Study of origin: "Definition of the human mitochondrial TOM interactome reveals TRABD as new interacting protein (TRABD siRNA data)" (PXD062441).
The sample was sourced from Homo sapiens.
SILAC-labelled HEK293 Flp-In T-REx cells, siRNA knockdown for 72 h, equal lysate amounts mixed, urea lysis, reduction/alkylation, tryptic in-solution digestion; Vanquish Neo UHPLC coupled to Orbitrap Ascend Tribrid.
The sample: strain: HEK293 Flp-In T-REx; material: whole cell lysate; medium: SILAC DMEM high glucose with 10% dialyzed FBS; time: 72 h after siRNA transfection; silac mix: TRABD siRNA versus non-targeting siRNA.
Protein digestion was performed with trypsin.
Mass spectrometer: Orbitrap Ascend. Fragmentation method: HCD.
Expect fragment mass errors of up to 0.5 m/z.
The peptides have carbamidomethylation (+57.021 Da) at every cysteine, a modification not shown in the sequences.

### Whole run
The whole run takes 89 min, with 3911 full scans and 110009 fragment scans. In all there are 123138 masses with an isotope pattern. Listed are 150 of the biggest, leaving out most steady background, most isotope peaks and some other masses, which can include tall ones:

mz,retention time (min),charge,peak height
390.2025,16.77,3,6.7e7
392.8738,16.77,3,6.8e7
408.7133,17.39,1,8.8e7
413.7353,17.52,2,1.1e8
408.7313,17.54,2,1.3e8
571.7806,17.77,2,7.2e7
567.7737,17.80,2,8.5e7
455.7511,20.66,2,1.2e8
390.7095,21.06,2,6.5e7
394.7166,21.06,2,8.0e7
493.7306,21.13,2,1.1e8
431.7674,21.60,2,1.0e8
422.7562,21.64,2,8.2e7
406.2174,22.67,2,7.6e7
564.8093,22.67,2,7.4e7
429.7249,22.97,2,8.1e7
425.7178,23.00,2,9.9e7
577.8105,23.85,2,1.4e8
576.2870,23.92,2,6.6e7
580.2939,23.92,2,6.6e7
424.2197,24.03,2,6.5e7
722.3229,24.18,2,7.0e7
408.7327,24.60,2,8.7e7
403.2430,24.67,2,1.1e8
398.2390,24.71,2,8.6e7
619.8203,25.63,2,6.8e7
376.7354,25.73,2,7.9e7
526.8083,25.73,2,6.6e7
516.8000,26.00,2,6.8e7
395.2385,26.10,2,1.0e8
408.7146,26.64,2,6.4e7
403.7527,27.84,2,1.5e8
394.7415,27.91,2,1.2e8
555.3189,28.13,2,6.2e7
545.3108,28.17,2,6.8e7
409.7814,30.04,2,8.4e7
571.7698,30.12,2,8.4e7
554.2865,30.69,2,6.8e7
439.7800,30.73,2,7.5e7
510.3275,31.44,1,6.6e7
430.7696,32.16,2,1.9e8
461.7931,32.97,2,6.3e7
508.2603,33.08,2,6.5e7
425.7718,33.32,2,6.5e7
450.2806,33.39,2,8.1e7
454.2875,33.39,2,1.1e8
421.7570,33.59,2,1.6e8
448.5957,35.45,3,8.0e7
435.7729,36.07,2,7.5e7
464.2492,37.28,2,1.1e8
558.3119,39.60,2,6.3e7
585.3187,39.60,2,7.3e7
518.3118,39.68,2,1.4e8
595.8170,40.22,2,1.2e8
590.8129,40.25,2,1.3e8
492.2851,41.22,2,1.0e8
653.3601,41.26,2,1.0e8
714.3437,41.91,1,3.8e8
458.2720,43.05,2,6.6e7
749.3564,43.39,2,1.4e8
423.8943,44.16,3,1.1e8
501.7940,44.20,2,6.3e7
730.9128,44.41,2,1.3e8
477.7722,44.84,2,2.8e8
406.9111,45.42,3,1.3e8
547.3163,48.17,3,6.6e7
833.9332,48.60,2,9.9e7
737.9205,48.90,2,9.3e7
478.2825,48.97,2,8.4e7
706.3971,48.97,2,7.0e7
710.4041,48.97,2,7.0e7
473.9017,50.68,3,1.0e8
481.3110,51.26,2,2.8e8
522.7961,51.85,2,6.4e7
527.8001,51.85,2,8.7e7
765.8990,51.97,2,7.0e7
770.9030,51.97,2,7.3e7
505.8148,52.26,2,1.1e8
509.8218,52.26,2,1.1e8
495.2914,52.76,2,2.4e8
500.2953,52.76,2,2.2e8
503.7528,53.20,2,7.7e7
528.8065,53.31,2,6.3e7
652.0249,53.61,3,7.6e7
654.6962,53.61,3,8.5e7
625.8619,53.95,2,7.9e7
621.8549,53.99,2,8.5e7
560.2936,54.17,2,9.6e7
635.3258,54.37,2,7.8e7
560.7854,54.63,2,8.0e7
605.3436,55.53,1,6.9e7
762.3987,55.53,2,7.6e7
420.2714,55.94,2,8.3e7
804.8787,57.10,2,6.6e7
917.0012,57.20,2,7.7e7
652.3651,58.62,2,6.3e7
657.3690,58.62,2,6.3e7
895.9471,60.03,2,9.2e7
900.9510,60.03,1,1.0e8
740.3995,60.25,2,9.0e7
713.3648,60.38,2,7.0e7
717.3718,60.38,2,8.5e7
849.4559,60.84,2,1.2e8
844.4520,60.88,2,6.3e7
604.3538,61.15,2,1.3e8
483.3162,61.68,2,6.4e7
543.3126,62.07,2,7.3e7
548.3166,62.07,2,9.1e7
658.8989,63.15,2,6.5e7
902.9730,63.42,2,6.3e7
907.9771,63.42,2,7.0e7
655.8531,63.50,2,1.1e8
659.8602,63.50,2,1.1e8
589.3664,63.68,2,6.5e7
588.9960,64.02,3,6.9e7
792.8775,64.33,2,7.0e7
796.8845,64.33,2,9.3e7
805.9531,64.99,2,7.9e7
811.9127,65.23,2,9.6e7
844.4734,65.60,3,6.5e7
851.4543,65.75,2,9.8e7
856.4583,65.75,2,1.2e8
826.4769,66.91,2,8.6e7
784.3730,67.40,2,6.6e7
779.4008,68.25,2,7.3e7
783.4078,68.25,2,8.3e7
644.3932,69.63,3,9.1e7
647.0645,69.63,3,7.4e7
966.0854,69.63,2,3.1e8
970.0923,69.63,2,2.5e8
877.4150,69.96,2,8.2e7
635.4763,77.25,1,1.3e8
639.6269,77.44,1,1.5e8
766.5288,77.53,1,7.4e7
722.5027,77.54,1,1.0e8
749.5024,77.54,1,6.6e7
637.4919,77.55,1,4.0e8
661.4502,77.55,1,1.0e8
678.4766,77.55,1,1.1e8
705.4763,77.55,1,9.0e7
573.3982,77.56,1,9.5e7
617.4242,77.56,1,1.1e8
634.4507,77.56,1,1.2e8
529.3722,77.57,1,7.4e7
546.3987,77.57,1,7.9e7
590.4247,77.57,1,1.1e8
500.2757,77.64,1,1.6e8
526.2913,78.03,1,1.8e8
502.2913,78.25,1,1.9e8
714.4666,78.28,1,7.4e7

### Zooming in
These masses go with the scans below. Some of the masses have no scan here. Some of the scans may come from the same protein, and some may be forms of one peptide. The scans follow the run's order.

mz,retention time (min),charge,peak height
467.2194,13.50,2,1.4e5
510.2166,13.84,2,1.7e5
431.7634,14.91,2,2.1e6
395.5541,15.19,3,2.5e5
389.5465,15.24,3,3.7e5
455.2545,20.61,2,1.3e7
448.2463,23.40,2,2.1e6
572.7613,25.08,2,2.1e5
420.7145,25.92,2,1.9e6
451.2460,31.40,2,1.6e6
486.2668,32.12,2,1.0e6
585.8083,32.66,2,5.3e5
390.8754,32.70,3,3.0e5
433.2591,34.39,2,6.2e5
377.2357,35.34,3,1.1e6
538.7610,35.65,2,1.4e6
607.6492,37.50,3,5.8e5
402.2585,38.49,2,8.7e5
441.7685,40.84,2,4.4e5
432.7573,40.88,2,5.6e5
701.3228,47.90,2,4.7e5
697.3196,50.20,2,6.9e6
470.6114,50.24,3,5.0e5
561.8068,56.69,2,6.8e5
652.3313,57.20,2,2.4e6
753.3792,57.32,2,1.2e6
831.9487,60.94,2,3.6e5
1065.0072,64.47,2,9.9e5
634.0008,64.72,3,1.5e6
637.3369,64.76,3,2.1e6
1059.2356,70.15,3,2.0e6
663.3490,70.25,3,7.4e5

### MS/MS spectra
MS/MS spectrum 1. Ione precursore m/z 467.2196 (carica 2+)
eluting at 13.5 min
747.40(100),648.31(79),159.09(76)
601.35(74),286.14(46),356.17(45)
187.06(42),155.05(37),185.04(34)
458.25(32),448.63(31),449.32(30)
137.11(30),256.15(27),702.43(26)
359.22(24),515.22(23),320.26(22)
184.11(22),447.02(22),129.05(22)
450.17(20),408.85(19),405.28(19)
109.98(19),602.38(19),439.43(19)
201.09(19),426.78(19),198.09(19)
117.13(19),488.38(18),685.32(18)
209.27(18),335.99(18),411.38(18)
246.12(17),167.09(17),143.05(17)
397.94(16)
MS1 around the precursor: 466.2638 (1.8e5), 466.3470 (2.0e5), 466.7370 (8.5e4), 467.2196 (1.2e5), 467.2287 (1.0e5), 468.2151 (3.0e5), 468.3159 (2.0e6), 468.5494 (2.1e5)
Peaks accounted for:
- y1 +R(+10), 185.04
- y4 +SDT, 488.38
- y5 +C, 648.31
- y6 +V, 747.40
- b2 +SV, 187.06
- y1-H2O, 167.09
- b5-H2O, 515.22
- a2, 159.09
- y2 or b3, 286.14
- parent-H2O++, 458.25
Top candidate: SVVCSDTR(+10) [very strong, 99%]
Protein: STING ER exit protein (STEEP1, Q9H5V9)

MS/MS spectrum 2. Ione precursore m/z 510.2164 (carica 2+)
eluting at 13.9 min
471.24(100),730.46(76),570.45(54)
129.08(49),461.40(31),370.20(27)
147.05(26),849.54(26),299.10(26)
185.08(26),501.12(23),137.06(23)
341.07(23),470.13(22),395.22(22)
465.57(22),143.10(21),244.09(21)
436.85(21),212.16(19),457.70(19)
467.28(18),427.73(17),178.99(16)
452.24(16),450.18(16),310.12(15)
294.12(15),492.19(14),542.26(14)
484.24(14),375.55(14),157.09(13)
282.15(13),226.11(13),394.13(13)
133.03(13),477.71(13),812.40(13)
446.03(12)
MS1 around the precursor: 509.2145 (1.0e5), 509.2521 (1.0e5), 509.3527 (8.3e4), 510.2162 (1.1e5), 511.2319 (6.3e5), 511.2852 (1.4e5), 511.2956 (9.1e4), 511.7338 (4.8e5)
Peaks accounted for:
- y1 +R(+10), 185.08
- y3 +GG, 299.10
- y4 +A, 370.20
- y5 +T, 471.24
- y6 +V, 570.45
- y7 +C, 730.46
- b3 +ECC, 450.18
- y3-NH3, 282.15
- parent-H2O++, 501.12
Top candidate: ECCVTAGGR(+10) [very strong, 99%]
Protein: U3 small nucleolar RNA-interacting protein 2 (RRP9, O43818)

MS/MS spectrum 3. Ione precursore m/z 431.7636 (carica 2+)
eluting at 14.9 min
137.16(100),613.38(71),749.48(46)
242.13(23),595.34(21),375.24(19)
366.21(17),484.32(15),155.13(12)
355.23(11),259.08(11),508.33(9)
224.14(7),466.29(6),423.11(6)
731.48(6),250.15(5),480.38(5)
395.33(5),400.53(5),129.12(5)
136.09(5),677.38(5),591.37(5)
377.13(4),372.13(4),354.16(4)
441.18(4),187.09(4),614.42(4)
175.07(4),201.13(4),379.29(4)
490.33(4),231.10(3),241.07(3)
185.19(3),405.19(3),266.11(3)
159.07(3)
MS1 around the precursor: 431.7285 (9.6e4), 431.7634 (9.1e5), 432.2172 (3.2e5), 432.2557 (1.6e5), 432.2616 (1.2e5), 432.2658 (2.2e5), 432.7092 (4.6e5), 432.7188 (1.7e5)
Peaks accounted for:
- y1 +K(+8), 155.13
- y2 +S, 242.13
- y3 +L, 355.23
- y4 +E, 484.32
- y5 +E, 613.38
- b2 +K(+8)I, 250.15
- b3 +E, 379.29
- b4 +E, 508.33
- y1-H2O, 137.16
- y2-H2O, 224.14
- y4-H2O, 466.29
- y5-H2O, 595.34
- b4-H2O, 490.33
- y5 isotope, 614.42
Top candidate: K(+8)IEELSK(+8) [weak, 45%]; K(+8)LEELSK(+8) [weak, 45%]; IK(+8)EELSK(+8) [very weak, 10%]
Protein: Ubiquitin thioesterase OTUB2 (OTUB2, Q96DC9) (or a close relative)

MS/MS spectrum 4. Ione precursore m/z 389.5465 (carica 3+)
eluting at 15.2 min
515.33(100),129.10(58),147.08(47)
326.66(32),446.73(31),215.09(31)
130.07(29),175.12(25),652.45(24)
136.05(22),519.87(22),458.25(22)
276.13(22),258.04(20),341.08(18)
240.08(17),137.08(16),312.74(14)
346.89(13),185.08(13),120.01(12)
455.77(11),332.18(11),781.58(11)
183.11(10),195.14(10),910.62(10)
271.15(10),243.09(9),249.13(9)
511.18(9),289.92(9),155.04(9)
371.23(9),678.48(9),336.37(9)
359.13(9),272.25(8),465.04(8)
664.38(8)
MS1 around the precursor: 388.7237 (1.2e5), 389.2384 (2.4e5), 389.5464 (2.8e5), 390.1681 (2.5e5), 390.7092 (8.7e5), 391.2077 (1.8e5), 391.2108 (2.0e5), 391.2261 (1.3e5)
Peaks accounted for:
- y1 +R, 175.12
- y4 +GLI, 458.25
- y6 +HG, 652.45
- y7 +E, 781.58
- y8 +E, 910.62
- y8++, 455.77
- y9++ +K, 519.87
- b2 +GA, 129.10
- b5++ or y5++, 258.04
- b6++ or y6++, 326.66
- y5 or b5, 515.33
Top candidate: GAKEEHGGLIR [very strong, 99%]
Protein: Splicing factor U2AF 65 kDa subunit (U2AF2, P26368)

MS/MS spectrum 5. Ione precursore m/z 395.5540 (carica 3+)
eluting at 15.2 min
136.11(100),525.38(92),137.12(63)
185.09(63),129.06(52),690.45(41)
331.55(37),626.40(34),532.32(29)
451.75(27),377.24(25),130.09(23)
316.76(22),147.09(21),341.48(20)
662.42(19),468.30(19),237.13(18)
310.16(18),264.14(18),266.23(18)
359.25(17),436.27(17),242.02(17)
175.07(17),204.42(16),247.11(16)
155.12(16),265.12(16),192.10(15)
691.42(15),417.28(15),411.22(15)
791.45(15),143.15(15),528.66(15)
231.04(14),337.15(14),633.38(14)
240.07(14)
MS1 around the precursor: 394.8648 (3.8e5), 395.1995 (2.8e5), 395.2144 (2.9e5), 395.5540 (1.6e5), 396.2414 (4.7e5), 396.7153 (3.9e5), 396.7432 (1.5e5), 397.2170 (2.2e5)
Peaks accounted for:
- y1 +R(+10), 185.09
- y3 +LI, 411.22
- y4 +G, 468.30
- y5 +G, 525.38
- y6 +H, 662.42
- y6++, 331.55
- y7 +E, 791.45
- y9++ +K(+8)E, 528.66
- b2 +GA, 129.06
- b7++, 359.25
- b7+++, 240.07
- y8-H2O++, 451.75
- b3-H2O, 247.11
- a3, 237.13
Top candidate: GAK(+8)EEHGGLIR(+10) [very strong, 99%]
Protein: Splicing factor U2AF 65 kDa subunit (U2AF2, P26368)

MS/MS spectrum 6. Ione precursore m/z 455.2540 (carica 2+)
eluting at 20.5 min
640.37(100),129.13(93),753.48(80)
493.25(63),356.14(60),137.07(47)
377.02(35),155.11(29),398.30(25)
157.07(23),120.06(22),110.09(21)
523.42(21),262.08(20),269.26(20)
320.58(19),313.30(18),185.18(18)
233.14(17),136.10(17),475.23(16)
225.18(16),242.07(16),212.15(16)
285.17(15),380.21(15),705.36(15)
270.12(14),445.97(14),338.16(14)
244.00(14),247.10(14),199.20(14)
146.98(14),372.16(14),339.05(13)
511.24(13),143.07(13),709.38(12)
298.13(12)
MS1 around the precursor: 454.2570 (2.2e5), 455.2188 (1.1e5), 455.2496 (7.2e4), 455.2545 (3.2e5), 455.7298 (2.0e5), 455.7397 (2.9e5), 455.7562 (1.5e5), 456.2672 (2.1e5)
Peaks accounted for:
- y1 +K(+8), 155.11
- y2 +G, 212.15
- y3 +G, 269.26
- y4 +S, 356.14
- y5 +H, 493.25
- y5++, 247.10
- y6 +F, 640.37
- y7 +L, 753.48
- y7++, 377.02
- b2 +GV, 157.07
- y1-H2O, 137.07
- y4-H2O, 338.16
- y5-H2O, 475.23
- a2, 129.13
- imm. H, 110.09
- imm. F, 120.06
Top candidate: GVLFHSGGK(+8) [very strong, 99%]
Protein: Platelet-activating factor acetylhydrolase IB subunit beta (PAFAH1B1, P43034)

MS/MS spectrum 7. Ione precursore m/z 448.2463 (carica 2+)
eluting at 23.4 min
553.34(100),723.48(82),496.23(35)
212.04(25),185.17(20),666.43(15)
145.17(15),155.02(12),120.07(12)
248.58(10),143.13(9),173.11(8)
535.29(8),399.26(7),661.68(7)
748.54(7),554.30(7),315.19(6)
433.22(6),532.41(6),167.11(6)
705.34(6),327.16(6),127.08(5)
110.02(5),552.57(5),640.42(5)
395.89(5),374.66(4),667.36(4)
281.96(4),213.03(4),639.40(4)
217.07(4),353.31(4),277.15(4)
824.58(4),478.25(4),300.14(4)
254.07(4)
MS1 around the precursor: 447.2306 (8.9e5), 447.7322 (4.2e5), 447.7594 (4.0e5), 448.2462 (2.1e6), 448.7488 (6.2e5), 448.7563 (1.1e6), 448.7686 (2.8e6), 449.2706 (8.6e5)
Peaks accounted for:
- y1 +R(+10), 185.17
- y2 +D, 300.14
- y3 +V, 399.26
- y4 +P, 496.23
- y4++, 248.58
- y5 +G, 553.34
- y5++, 277.15
- y6 +L, 666.43
- y7 +G, 723.48
- y8 +T, 824.58
- b2 +AT, 173.11
- y1-H2O, 167.11
- y4-H2O, 478.25
- y5-H2O, 535.29
- y7-H2O, 705.34
- b2-H2O, 155.02
- b3-H2O, 212.04
- a2, 145.17
- a4, 315.19
- y5 isotope, 554.30
- y6 isotope, 667.36
Top candidate: ATGLGPVDR(+10) [very strong, 99%]
Protein: Phosphoribosylformylglycinamidine synthase (PFAS, O15067)

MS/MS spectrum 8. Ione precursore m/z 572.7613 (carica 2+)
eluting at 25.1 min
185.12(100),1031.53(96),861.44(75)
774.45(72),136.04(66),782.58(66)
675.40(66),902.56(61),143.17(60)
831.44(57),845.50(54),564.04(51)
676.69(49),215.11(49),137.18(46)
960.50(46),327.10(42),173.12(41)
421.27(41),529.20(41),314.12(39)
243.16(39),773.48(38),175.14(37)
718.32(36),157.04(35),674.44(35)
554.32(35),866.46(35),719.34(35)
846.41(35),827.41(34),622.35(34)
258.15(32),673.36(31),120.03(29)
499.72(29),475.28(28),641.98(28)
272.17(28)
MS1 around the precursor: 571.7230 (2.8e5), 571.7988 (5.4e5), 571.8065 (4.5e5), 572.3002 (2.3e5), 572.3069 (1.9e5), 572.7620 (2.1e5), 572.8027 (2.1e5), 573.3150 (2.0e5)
Peaks accounted for:
- y1 +R(+10), 185.12
- y5, 718.32
- y6 +L, 831.44
- y7 +A, 902.56
- y8 +E, 1031.53
- b2 +IE, 243.16
- b8, 960.50
- a2, 215.11
- y2 or b3, 314.12
- parent-H2O++, 564.04
Top candidate: IEALCDEER(+10) [very strong, 99%]
Protein: Splicing factor, suppressor of white-apricot homolog (SFSWAP, Q12872)

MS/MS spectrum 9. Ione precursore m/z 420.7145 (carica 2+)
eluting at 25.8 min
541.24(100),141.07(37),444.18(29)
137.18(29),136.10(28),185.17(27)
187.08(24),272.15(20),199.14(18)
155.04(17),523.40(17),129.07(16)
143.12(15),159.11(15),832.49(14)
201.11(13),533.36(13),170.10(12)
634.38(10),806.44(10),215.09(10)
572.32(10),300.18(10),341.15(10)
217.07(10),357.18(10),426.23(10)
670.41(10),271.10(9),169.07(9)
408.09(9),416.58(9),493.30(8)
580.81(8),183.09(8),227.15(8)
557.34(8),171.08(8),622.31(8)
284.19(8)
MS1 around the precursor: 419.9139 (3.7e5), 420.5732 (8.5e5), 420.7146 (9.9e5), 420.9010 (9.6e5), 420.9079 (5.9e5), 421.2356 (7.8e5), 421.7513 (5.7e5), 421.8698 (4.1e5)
Peaks accounted for:
- y1 +R(+10), 185.17
- y3 +GD, 357.18
- y4 +S, 444.18
- y5 +P, 541.24
- y5++, 271.10
- y4-H2O, 426.23
- a2, 272.15
- y2 or b2, 300.18
- imm. W, 159.11
Top candidate: LWPSGDR(+10) [very strong, 99%]
Protein: Bifunctional phosphoribosylaminoimidazole carboxylase/phosphoribosylaminoimidazole succinocarboxamide synthetase (PAICS, P22234)

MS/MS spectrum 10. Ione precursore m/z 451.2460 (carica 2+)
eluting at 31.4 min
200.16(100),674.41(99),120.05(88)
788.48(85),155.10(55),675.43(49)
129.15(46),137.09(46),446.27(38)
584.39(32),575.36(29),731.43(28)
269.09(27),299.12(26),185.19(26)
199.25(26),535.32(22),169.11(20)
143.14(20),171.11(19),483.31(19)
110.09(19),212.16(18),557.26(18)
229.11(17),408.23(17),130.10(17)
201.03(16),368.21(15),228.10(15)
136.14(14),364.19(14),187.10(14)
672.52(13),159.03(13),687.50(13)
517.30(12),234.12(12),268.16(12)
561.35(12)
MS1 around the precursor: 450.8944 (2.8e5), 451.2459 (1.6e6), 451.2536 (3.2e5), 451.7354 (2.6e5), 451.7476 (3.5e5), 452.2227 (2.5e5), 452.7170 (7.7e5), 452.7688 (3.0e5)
Peaks accounted for:
- y1 +K(+8), 155.10
- y2 +N, 269.09
- y3 +V, 368.21
- y4 +D, 483.31
- y5 +T, 584.39
- y6 +F, 731.43
- y7 +G, 788.48
- b2 +LG, 171.11
- y1-H2O, 137.09
- a2, 143.14
- imm. F, 120.05
Top candidate: LGFTDVNK(+8) [very strong, 99%]
Protein: Transmembrane 9 superfamily member 4 (TM9SF4, Q92544)

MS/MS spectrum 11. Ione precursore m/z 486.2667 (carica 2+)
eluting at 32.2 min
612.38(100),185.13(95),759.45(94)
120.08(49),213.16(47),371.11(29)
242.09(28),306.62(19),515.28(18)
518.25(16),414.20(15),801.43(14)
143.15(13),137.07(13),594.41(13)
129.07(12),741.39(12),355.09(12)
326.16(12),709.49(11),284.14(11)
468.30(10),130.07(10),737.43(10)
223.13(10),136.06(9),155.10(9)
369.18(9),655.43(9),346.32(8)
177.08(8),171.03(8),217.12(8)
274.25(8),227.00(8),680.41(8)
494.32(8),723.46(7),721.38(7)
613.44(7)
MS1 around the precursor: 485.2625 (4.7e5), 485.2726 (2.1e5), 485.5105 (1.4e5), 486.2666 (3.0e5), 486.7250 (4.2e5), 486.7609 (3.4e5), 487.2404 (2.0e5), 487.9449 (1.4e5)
Peaks accounted for:
- y1 +K(+8), 155.10
- y2 +S, 242.09
- y4 +GD, 414.20
- y5 +T, 515.28
- y6 +P, 612.38
- y6++, 306.62
- y7 +F, 759.45
- b2 +VI, 213.16
- y1-H2O, 137.07
- y7-H2O, 741.39
- a2, 185.13
- imm. F, 120.08
- y6 isotope, 613.44
Top candidate: VIFPTGDSK(+8) [very strong, 99%]
Protein: DNA-directed RNA polymerase II subunit RPB1 (POLR2A, P24928)

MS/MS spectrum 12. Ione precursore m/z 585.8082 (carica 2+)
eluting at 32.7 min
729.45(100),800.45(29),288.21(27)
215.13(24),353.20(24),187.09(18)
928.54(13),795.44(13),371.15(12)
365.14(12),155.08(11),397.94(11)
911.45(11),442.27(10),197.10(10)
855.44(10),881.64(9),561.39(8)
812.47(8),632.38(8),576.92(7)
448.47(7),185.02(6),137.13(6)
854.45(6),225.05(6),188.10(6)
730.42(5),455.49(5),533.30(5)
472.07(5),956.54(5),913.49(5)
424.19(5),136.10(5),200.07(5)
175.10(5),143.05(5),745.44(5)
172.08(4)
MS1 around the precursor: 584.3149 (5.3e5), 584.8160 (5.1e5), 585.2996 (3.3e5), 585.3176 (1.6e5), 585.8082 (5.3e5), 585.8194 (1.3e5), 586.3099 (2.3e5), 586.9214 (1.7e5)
Peaks accounted for:
- y1 +R, 175.10
- y2 +I, 288.21
- y5 +SAD, 561.39
- y6 +A, 632.38
- y7 +P, 729.45
- y7++, 365.14
- y8 +A, 800.45
- y9 +Q, 928.54
- b3 +EIQ, 371.15
- b4 +A, 442.27
- y9-NH3, 911.45
- b2-H2O, 225.05
- b3-H2O, 353.20
- b4-H2O, 424.19
- a2, 215.13
- a9, 855.44
- parent-H2O++, 576.92
- y7 isotope, 730.42
Top candidate: EIQAPASADIR [very strong, 99%]
Protein: U3 small nucleolar RNA-interacting protein 2 (RRP9, O43818)

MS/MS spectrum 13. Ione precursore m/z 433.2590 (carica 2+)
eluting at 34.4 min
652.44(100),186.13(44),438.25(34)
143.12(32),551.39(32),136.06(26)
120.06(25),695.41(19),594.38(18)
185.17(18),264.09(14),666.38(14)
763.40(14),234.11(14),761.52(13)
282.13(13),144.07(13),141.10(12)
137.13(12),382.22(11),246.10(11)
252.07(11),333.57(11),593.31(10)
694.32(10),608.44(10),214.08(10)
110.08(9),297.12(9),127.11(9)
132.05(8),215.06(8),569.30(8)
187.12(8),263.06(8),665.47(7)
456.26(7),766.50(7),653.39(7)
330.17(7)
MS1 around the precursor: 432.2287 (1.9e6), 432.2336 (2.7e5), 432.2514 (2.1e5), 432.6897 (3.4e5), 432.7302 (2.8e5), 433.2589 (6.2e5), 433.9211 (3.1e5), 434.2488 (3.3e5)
Peaks accounted for:
- y1 +R(+10), 185.17
- y2 +P, 282.13
- y4 +GV, 438.25
- y5 +L, 551.39
- y6 +T, 652.44
- b2 +NV, 214.08
- b3-H2O, 297.12
- a2, 186.13
Top candidate: NVTLGVPR(+10) [very strong, 99%]
Protein: DNA-directed RNA polymerase II subunit RPB1 (POLR2A, P24928)

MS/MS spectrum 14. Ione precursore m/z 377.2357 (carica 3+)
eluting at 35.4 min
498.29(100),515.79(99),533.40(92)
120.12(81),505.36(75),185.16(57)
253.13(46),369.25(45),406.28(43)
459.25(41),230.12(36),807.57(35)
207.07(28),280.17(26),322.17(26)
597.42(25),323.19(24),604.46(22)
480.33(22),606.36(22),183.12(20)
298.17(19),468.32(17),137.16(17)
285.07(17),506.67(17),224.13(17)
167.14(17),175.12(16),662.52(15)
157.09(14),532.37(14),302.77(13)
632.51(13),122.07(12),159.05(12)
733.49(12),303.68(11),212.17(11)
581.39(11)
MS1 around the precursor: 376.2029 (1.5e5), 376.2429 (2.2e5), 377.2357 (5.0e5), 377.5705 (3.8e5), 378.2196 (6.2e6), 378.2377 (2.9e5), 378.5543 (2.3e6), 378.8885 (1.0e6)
Peaks accounted for:
- y1 +R(+10), 185.16
- y2 +L, 298.17
- y3 +A, 369.25
- y4 +E, 498.29
- y5 +V, 597.42
- y7 +PI, 807.57
- y9++ +GR(+10), 515.79
- b2 +VG, 157.09
- b5 +R(+10)PI, 533.40
- b6 +V, 632.51
- y1-H2O, 167.14
- y2-H2O, 280.17
- y4-H2O, 480.33
Top candidate: VGR(+10)PIVEALR(+10) [very strong, 99%]
Protein: Gem-associated protein 4 (GEMIN4, P57678)

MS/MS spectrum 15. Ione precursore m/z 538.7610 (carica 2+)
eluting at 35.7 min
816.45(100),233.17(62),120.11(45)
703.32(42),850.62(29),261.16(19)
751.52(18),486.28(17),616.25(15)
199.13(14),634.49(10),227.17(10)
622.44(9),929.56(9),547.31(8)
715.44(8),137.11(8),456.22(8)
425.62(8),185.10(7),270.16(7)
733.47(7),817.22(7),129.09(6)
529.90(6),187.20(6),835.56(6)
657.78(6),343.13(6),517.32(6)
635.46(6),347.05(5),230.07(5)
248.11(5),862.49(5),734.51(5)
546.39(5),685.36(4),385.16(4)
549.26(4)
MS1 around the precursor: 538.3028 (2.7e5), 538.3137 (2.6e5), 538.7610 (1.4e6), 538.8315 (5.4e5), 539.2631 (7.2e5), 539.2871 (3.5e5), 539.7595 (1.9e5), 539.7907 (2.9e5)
Peaks accounted for:
- y2 +DK(+8), 270.16
- y3 +D, 385.16
- y4 +A, 456.22
- y5 +C, 616.25
- y6 +S, 703.32
- y7 +L, 816.45
- y8 +I, 929.56
- b2 +FI, 261.16
- y1-H2O, 137.11
- y6-H2O, 685.36
- y6-H2O++, 343.13
- a2, 233.17
- parent-H2O++, 529.90
Top candidate: FILSCADDK(+8) [very strong, 99%]
Protein: Platelet-activating factor acetylhydrolase IB subunit beta (PAFAH1B1, P43034)

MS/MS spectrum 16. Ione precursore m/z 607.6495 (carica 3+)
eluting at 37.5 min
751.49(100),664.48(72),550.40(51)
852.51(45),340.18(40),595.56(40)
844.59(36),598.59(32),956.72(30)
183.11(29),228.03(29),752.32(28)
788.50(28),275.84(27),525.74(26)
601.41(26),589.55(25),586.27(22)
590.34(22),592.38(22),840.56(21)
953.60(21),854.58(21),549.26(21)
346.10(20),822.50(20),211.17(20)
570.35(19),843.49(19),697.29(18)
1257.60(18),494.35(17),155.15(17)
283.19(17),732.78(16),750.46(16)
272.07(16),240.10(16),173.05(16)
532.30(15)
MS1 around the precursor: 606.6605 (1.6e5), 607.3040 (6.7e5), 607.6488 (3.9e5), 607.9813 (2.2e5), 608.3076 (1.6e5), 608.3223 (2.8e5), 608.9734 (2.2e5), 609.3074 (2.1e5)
Peaks accounted for:
- y1 +K(+8), 155.15
- y2 +Q, 283.19
- y3 +G, 340.18
- y5 +PL, 550.40
- y5++, 275.84
- y7 +GG, 664.48
- y8 +S, 751.49
- y9 +T, 852.51
- y12 +EEF, 1257.60
- y13++ +K(+8), 697.29
- y16++ +NEA, 854.58
- b2 +LN, 228.03
- b7, 822.50
- y15-H2O++, 788.50
- b2-NH3, 211.17
- y15+++ or y5-H2O, 532.30
- b10-H2O++ or y16+++, 570.35
- y8 isotope, 752.32
Top candidate: LNEAK(+8)EEFTSGGPLGQK(+8) [very strong, 99%]
Protein: Platelet-activating factor acetylhydrolase IB subunit beta (PAFAH1B1, P43034)

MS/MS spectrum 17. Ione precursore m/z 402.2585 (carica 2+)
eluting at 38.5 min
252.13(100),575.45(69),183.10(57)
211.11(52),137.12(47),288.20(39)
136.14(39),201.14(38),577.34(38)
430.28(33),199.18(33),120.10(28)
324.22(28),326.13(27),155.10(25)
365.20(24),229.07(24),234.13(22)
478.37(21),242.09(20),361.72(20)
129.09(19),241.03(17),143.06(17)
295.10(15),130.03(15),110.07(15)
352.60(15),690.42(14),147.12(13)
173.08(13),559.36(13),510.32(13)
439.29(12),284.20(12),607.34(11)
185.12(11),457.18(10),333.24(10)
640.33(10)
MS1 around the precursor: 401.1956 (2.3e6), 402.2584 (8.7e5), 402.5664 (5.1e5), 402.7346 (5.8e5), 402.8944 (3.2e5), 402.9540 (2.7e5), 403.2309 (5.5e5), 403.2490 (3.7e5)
Peaks accounted for:
- y1 +K(+8), 155.10
- y2 +P, 252.13
- y3 +L, 365.20
- y4 +L, 478.37
- y5 +P, 575.45
- y5++, 288.20
- y6 +D, 690.42
- b2 +ID, 229.07
- b3 +P, 326.13
- b4 +L, 439.29
- y1-H2O, 137.12
- y2-H2O, 234.13
- b2-H2O, 211.11
- a2, 201.14
Top candidate: IDPLLPK(+8) [very strong, 99%]
Protein: Large ribosomal subunit protein uL1m (MRPL1, Q9BYD6)

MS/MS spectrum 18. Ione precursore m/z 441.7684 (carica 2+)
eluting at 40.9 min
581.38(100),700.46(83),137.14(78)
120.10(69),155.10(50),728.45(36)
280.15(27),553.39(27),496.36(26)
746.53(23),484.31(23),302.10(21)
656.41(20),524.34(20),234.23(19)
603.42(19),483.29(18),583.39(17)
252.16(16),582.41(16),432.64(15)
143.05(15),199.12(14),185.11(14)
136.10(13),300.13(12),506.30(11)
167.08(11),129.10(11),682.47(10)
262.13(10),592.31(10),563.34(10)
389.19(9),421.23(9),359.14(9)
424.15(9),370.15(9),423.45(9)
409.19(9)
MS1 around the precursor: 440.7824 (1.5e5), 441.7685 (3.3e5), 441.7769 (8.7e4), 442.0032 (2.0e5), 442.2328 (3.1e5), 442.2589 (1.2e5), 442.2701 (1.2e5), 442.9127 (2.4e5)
Peaks accounted for:
- y1 +K(+8), 155.10
- y3 +GF, 359.14
- y4 +F, 506.30
- y5 +P, 603.42
- b2 +R(+10)I, 280.15
- b4 +PF, 524.34
- b5 +G, 581.38
- b6 +F, 728.45
- y1-H2O, 137.14
- b2-H2O, 262.13
- b5-H2O, 563.34
- a2, 252.16
- a4, 496.36
- a5, 553.39
- y2 or y5++, 302.10
- parent-H2O++, 432.64
- imm. F, 120.10
- b5 isotope, 582.41
Top candidate: R(+10)IPFGFK(+8) [very strong, 99%]
Protein: DNA-directed RNA polymerase II subunit RPB1 (POLR2A, P24928)

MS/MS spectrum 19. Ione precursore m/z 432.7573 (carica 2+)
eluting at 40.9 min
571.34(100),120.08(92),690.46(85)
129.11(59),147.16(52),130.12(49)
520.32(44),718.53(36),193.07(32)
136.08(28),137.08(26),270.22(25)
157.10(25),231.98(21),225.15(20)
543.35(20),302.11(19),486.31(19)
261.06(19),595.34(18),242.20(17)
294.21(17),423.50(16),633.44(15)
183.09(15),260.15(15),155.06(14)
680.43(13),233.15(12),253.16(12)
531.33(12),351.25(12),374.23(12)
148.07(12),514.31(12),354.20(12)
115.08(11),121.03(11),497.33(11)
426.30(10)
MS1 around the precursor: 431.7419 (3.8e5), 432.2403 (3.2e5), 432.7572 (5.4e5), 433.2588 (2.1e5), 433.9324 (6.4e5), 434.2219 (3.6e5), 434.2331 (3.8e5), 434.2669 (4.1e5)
Peaks accounted for:
- y1 +K, 147.16
- y2 +F, 294.21
- y3 +G, 351.25
- y5 +PF, 595.34
- b2 +RI, 270.22
- b4 +PF, 514.31
- b5 +G, 571.34
- b6 +F, 718.53
- b2-NH3, 253.16
- b4-NH3, 497.33
- a1, 129.11
- a2, 242.20
- a4, 486.31
- a5, 543.35
- imm. F, 120.08
Top candidate: RIPFGFK [very strong, 98%]
Protein: DNA-directed RNA polymerase II subunit RPB1 (POLR2A, P24928)

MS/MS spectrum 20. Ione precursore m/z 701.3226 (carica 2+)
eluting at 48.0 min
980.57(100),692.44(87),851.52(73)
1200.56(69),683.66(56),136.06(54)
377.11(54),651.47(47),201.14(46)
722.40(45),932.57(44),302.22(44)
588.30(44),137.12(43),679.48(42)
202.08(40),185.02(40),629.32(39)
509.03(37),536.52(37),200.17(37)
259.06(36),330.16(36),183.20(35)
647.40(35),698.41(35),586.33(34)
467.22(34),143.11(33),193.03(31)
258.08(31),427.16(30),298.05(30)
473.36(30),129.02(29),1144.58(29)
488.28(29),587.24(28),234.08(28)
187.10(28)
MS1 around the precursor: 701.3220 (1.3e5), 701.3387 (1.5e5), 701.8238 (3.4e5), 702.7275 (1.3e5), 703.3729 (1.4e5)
Peaks accounted for:
- y2 +FK(+8), 302.22
- y4 +SV, 488.28
- y5 +Y, 651.47
- y6 +A, 722.40
- y7 +E, 851.52
- y8 +E, 980.57
- y10 +GY, 1200.56
- b3 +SNG, 259.06
- b2-NH3, 185.02
- parent-H2O++, 692.44
- imm. Y, 136.06
Top candidate: SNGYEEAYSVFK(+8) [very strong, 99%]
Protein: Platelet-activating factor acetylhydrolase IB subunit beta (PAFAH1B1, P43034)

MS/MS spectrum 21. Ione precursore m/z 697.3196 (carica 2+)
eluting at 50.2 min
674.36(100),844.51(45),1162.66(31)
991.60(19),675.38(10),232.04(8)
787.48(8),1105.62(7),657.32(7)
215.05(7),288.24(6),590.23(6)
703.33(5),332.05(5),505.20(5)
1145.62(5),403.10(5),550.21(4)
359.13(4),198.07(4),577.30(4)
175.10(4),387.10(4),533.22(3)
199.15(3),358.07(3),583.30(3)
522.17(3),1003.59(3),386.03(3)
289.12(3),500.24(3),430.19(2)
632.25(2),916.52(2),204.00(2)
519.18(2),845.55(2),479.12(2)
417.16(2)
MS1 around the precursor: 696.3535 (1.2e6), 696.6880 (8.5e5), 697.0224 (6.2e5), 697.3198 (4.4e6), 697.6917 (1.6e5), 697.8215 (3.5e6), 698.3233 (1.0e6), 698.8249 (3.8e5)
Peaks accounted for:
- y1 +R, 175.10
- y2 +L, 288.24
- y3 +E, 417.16
- y4 +C, 577.30
- y5 +P, 674.36
- y6 +I, 787.48
- y7 +G, 844.51
- y8 +F, 991.60
- y9 +N, 1105.62
- y10 +G, 1162.66
- b2 +AC, 232.04
- b3 +G, 289.12
- b4 +N, 403.10
- b5 +F, 550.21
- y5-NH3, 657.32
- y10-NH3, 1145.62
- b2-NH3, 215.05
- b5-NH3, 533.22
- b6-NH3, 590.23
- b7-NH3, 703.33
- a5, 522.17
- y5 isotope, 675.38
- y7 isotope, 845.55
Top candidate: ACGNFGIPCELR [very strong, 99%]
Protein: Bifunctional phosphoribosylaminoimidazole carboxylase/phosphoribosylaminoimidazole succinocarboxamide synthetase (PAICS, P22234)

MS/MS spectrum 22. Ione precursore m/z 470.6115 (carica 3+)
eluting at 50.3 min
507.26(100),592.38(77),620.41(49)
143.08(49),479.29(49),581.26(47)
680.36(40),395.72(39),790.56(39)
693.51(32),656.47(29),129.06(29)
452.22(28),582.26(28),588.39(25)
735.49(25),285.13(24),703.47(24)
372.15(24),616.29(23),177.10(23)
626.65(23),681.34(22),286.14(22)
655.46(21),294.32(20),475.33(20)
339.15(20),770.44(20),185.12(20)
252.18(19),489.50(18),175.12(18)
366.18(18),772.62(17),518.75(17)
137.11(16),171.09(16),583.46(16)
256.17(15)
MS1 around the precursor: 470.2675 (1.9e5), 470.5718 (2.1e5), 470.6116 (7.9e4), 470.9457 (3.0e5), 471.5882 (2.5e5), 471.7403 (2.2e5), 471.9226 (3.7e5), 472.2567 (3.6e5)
Peaks accounted for:
- y2 +PK(+8), 252.18
- y3 +N, 366.18
- y4 +L, 479.29
- y5 +L, 592.38
- y6 +T, 693.51
- y7 +P, 790.56
- y7++, 395.72
- b3 +GR(+10)D, 339.15
- b5 +PA, 507.26
- b6 +L, 620.41
- y1-H2O, 137.11
Top candidate: GR(+10)DPALPTLLNPK(+8) [very strong, 99%]
Protein: Mannosyl-oligosaccharide glucosidase (MOGS, Q13724)

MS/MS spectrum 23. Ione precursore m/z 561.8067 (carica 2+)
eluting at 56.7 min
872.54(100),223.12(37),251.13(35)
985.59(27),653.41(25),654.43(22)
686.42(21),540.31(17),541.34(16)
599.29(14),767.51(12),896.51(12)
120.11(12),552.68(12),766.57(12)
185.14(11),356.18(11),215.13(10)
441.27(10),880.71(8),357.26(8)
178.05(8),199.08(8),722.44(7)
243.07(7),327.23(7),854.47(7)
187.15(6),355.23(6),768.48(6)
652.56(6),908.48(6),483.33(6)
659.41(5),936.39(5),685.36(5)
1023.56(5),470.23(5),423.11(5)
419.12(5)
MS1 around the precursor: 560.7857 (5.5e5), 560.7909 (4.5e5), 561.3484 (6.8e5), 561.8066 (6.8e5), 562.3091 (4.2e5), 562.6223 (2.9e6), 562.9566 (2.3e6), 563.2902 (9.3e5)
Peaks accounted for:
- y1 +R(+10), 185.14
- y3 +GL, 355.23
- y5 +PF, 599.29
- y6 +S, 686.42
- y7 +W, 872.54
- y8 +L, 985.59
- b2 +HL, 251.13
- y7-H2O, 854.47
- b3-H2O, 419.12
- a2, 223.12
- parent-H2O++, 552.68
- imm. F, 120.11
Top candidate: HLWSPFGLR(+10) [very strong, 99%]
Protein: Mannosyl-oligosaccharide glucosidase (MOGS, Q13724)

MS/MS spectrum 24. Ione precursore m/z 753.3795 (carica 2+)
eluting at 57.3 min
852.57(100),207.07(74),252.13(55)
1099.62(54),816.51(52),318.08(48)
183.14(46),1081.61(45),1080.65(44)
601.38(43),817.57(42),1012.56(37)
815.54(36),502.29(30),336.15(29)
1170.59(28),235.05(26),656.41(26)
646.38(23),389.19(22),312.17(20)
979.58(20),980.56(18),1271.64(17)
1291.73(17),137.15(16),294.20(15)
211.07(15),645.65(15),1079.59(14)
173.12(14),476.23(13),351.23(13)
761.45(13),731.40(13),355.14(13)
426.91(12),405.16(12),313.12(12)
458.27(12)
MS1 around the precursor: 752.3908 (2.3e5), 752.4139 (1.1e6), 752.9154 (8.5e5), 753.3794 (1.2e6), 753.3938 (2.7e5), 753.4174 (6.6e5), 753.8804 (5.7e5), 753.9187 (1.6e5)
Peaks accounted for:
- y2 +PK(+8), 252.13
- y3 +V, 351.23
- y6 +SAF, 656.41
- y8 +PV, 852.57
- y8++, 426.91
- y9 +C, 1012.56
- y10 +S, 1099.62
- y11 +A, 1170.59
- y12 +T, 1271.64
- b2 +SF, 235.05
- b3 +T, 336.15
- y1-H2O, 137.15
- b3-H2O, 318.08
- b4-H2O, 389.19
- b5-H2O, 476.23
- a2, 207.07
Top candidate: SFTASCPVSAFVPK(+8) [very strong, 99%]
Protein: Oxaloacetate tautomerase FAHD1, mitochondrial (FAHD1, Q6P587)

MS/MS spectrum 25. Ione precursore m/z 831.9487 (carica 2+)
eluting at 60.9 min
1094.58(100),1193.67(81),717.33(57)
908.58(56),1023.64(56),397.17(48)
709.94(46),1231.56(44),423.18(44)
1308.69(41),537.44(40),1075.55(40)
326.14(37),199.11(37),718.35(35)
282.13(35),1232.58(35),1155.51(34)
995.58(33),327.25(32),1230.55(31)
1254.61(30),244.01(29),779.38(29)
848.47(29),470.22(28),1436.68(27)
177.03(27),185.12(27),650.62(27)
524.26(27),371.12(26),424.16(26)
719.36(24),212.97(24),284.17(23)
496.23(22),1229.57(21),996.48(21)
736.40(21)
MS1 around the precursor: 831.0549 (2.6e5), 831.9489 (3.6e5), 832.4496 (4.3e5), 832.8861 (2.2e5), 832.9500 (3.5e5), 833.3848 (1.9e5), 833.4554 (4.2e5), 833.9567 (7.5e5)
Peaks accounted for:
- y1 +R(+10), 185.12
- y2 +P, 282.13
- y5 +AAL, 537.44
- y6 +I, 650.62
- y7 +E, 779.38
- y8 +E, 908.58
- y9 +D, 1023.64
- y10 +A, 1094.58
- y11 +V, 1193.67
- y12 +D, 1308.69
- y13 +Q, 1436.68
- b4, 470.22
- b9-H2O, 995.58
- a2, 199.11
Top candidate: ILQDVADEEIAALPR(+10) [very strong, 99%]
Protein: Small ribosomal subunit protein uS14m (MRPS14, O60783)

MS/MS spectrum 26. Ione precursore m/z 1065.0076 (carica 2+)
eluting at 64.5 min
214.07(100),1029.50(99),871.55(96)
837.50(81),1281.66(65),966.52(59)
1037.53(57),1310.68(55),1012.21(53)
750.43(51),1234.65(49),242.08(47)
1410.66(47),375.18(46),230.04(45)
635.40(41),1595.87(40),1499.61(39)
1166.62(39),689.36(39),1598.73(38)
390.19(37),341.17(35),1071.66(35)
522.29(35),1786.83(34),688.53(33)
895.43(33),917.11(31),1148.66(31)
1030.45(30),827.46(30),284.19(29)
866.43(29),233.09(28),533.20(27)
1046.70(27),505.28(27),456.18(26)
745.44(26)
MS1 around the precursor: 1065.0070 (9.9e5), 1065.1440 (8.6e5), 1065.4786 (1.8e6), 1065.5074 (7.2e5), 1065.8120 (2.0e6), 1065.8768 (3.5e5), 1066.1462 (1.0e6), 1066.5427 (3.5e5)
Peaks accounted for:
- y2 +SK(+8), 242.08
- y7, 871.55
- y9 +SL, 1071.66
- y10 +Y, 1234.65
- y14, 1786.83
- b2 +TQ, 230.04
- b7, 895.43
Top candidate: TQLPYEYYSLPFCQPSK(+8) [moderate, 75%]
Protein: Transmembrane 9 superfamily member 4 (TM9SF4, Q92544), if the peptide is right

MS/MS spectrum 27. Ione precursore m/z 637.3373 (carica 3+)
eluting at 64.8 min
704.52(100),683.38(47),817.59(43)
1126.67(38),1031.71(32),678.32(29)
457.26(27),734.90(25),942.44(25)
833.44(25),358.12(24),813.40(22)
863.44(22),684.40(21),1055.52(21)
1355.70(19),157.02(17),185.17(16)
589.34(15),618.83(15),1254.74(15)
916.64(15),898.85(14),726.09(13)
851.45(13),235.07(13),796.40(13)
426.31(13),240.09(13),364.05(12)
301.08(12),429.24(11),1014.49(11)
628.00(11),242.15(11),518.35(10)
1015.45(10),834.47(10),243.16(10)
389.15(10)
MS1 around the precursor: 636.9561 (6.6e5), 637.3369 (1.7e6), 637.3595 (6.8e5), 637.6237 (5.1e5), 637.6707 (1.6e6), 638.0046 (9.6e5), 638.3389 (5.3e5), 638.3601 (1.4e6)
Peaks accounted for:
- y3 +GFR(+10), 389.15
- y4 +E, 518.35
- y5 +A, 589.34
- y7 +SH, 813.40
- y8 +E, 942.44
- y9 +L, 1055.52
- y10 +A, 1126.67
- y11 +Q, 1254.74
- y11++, 628.00
- y12 +T, 1355.70
- y12++, 678.32
- y13++ +L, 734.90
- y17++, 898.85
- b3 +LAG, 242.15
- y7-NH3, 796.40
- y11-H2O++, 618.83
- y13-H2O++, 726.09
- y1 or b2, 185.17
- y16++ or b17++, 863.44
Top candidate: LAGSLLTQALESHAEGFR(+10) [very strong, 99%]
Protein: Mannosyl-oligosaccharide glucosidase (MOGS, Q13724)

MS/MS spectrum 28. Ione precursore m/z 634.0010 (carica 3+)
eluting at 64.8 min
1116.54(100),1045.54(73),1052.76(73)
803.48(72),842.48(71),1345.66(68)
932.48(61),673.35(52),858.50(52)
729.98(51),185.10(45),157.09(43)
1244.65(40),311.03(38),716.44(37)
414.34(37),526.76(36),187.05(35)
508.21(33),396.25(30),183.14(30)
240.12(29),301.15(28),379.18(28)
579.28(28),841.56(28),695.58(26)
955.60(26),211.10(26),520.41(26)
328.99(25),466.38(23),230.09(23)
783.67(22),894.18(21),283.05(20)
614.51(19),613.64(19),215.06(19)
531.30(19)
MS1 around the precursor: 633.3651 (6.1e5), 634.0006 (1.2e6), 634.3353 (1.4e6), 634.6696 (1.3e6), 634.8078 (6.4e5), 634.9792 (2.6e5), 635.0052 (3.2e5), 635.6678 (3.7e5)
Relative to scan 27, this peptide measures about 10.01 Da lighter. Shifted by that mass: scan 27's y3 to 379.18, y4 to 508.21, y5 to 579.28, y7 to 803.48, y8 to 932.48.
Peaks accounted for:
- y3 +GFR, 379.18
- y4 +E, 508.21
- y5 +A, 579.28
- y6 +H, 716.44
- y7 +S, 803.48
- y8 +E, 932.48
- y9 +L, 1045.54
- y10 +A, 1116.54
- y11 +Q, 1244.65
- y12 +T, 1345.66
- y12++, 673.35
- y13++ +L, 729.98
- y16++ +GSL, 858.50
- y17++ +A, 894.18
- b2 +LA, 185.10
- a4, 301.15
- y1-H2O or a2, 157.09
Top candidate: LAGSLLTQALESHAEGFR [very strong, 99%]
Protein: Mannosyl-oligosaccharide glucosidase (MOGS, Q13724)

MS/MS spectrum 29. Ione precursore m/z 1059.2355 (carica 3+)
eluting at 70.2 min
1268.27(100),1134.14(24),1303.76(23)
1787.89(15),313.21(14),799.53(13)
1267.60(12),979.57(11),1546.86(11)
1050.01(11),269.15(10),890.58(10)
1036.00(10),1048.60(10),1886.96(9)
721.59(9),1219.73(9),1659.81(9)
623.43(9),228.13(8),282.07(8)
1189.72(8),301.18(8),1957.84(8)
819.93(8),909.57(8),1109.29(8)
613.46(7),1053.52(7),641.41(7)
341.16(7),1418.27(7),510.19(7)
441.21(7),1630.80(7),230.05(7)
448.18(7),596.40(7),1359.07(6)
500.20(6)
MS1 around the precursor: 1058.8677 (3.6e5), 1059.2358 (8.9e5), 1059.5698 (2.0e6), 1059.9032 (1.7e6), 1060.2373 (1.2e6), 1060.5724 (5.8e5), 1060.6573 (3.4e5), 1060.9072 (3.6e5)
Peaks accounted for:
- y5, 721.59
- y9, 1189.72
- y12 +NQD, 1546.86
- y13 +I, 1659.81
- y14 +Q, 1787.89
- y15 +V, 1886.96
- y16 +A, 1957.84
- y16++, 979.57
- y17++ +L, 1036.00
- y19++ +PV, 1134.14
- y22++ +PGN, 1268.27
- y23++ +A, 1303.76
- y25++ +TQ, 1418.27
- b3 +LGG, 228.13
- b4 +L, 341.16
- b7 +TQA, 641.41
- b10 +PGN, 909.57
- b7-H2O, 623.43
- a4, 313.21
- a7, 613.46
Top candidate: LGGLTQAPGNPVLAVQINQDK(+8)NFAFLEFR(+10) [very strong, 99%]
Protein: Splicing factor U2AF 65 kDa subunit (U2AF2, P26368)

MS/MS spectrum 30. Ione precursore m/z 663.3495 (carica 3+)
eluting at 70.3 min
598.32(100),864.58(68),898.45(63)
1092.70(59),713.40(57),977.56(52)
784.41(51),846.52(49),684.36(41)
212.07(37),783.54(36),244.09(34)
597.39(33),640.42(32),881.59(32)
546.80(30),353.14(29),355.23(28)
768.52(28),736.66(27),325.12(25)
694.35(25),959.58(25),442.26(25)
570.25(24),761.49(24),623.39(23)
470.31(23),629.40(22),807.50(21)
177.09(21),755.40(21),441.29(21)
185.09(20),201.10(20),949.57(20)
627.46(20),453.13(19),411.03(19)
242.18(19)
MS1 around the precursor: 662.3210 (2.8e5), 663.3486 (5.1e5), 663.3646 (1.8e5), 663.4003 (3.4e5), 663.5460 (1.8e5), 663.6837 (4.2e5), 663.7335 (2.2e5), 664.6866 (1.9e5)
Peaks accounted for:
- y1 +R(+10), 185.09
- y2 +G, 242.18
- y3 +I, 355.23
- y5 +GW, 598.32
- y6 +D, 713.40
- y7 +A, 784.41
- y8 +N, 898.45
- b2 +EA, 201.10
- b6, 694.35
- b7 +L, 807.50
- b8 +G, 864.58
- b9 +L, 977.56
- b4-H2O, 353.14
- b12-H2O++, 629.40
Top candidate: EALGHWLGLLNADGWIGR(+10) [very strong, 99%]
Protein: Mannosyl-oligosaccharide glucosidase (MOGS, Q13724)

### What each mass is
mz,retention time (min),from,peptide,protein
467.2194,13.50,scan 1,SVVCSDTR(+10),STEEP1
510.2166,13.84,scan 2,ECCVTAGGR(+10),RRP9
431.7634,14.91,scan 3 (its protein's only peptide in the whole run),K(+8)IEELSK(+8) (I or L uncertain),OTUB2 (or a close relative) (rests on one peptide)
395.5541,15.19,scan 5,GAK(+8)EEHGGLIR(+10),U2AF2
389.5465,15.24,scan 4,GAKEEHGGLIR,U2AF2
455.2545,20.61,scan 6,GVLFHSGGK(+8),PAFAH1B1
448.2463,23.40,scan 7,ATGLGPVDR(+10),PFAS
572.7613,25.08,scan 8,IEALCDEER(+10),SFSWAP
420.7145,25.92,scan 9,LWPSGDR(+10),PAICS
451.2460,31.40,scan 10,LGFTDVNK(+8),TM9SF4
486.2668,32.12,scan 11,VIFPTGDSK(+8),POLR2A
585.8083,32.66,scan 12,EIQAPASADIR,RRP9
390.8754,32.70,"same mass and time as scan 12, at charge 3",EIQAPASADIR,RRP9
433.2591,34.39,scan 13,NVTLGVPR(+10),POLR2A
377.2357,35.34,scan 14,VGR(+10)PIVEALR(+10),GEMIN4
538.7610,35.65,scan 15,FILSCADDK(+8),PAFAH1B1
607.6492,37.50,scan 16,LNEAK(+8)EEFTSGGPLGQK(+8),PAFAH1B1
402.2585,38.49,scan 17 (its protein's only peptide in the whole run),IDPLLPK(+8),MRPL1 (rests on one peptide)
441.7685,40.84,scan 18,R(+10)IPFGFK(+8),POLR2A
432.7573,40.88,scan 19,RIPFGFK,POLR2A
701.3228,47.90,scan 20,SNGYEEAYSVFK(+8),PAFAH1B1
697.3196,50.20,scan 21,ACGNFGIPCELR,PAICS
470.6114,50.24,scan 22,GR(+10)DPALPTLLNPK(+8),MOGS
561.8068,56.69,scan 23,HLWSPFGLR(+10),MOGS
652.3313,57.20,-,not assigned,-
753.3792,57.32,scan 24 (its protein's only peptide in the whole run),SFTASCPVSAFVPK(+8),FAHD1 (rests on one peptide)
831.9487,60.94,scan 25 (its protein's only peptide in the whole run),ILQDVADEEIAALPR(+10),MRPS14 (rests on one peptide)
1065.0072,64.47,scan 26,TQLPYEYYSLPFCQPSK(+8) (uncertain),"TM9SF4, if the peptide is right"
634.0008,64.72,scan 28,LAGSLLTQALESHAEGFR,MOGS
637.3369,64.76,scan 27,LAGSLLTQALESHAEGFR(+10),MOGS
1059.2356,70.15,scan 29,LGGLTQAPGNPVLAVQINQDK(+8)NFAFLEFR(+10),U2AF2
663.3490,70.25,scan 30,EALGHWLGLLNADGWIGR(+10),MOGS

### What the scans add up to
- Scans 2 and 12: 2 peptides of U3 small nucleolar RNA-interacting protein 2 (RRP9, O43818). These scans cover residues 130-140 and 295-303 of its 475 residues.
- Scans 4, 5 and 29: 2 peptides of Splicing factor U2AF 65 kDa subunit (U2AF2, P26368). These scans cover residues 68-78 and 175-203 of its 475 residues.
- Scans 6, 15, 16 and 20: 4 peptides of Platelet-activating factor acetylhydrolase IB subunit beta (PAFAH1B1, P43034). These scans cover residues 21-32, 72-88 and 343-360 of its 410 residues.
- Scans 9 and 21: 2 peptides of Bifunctional phosphoribosylaminoimidazole carboxylase/phosphoribosylaminoimidazole succinocarboxamide synthetase (PAICS, P22234). These scans cover residues 216-222 and 287-298 of its 425 residues.
- Scans 11, 13, 18 and 19: 3 peptides of DNA-directed RNA polymerase II subunit RPB1 (POLR2A, P24928). These scans cover residues 797-803, 968-976 and 1116-1123 of its 1970 residues.
- Scans 22, 23, 27, 28 and 30: 4 peptides of Mannosyl-oligosaccharide glucosidase (MOGS, Q13724). These scans cover residues 352-369, 469-486, 564-576 and 721-729 of its 837 residues.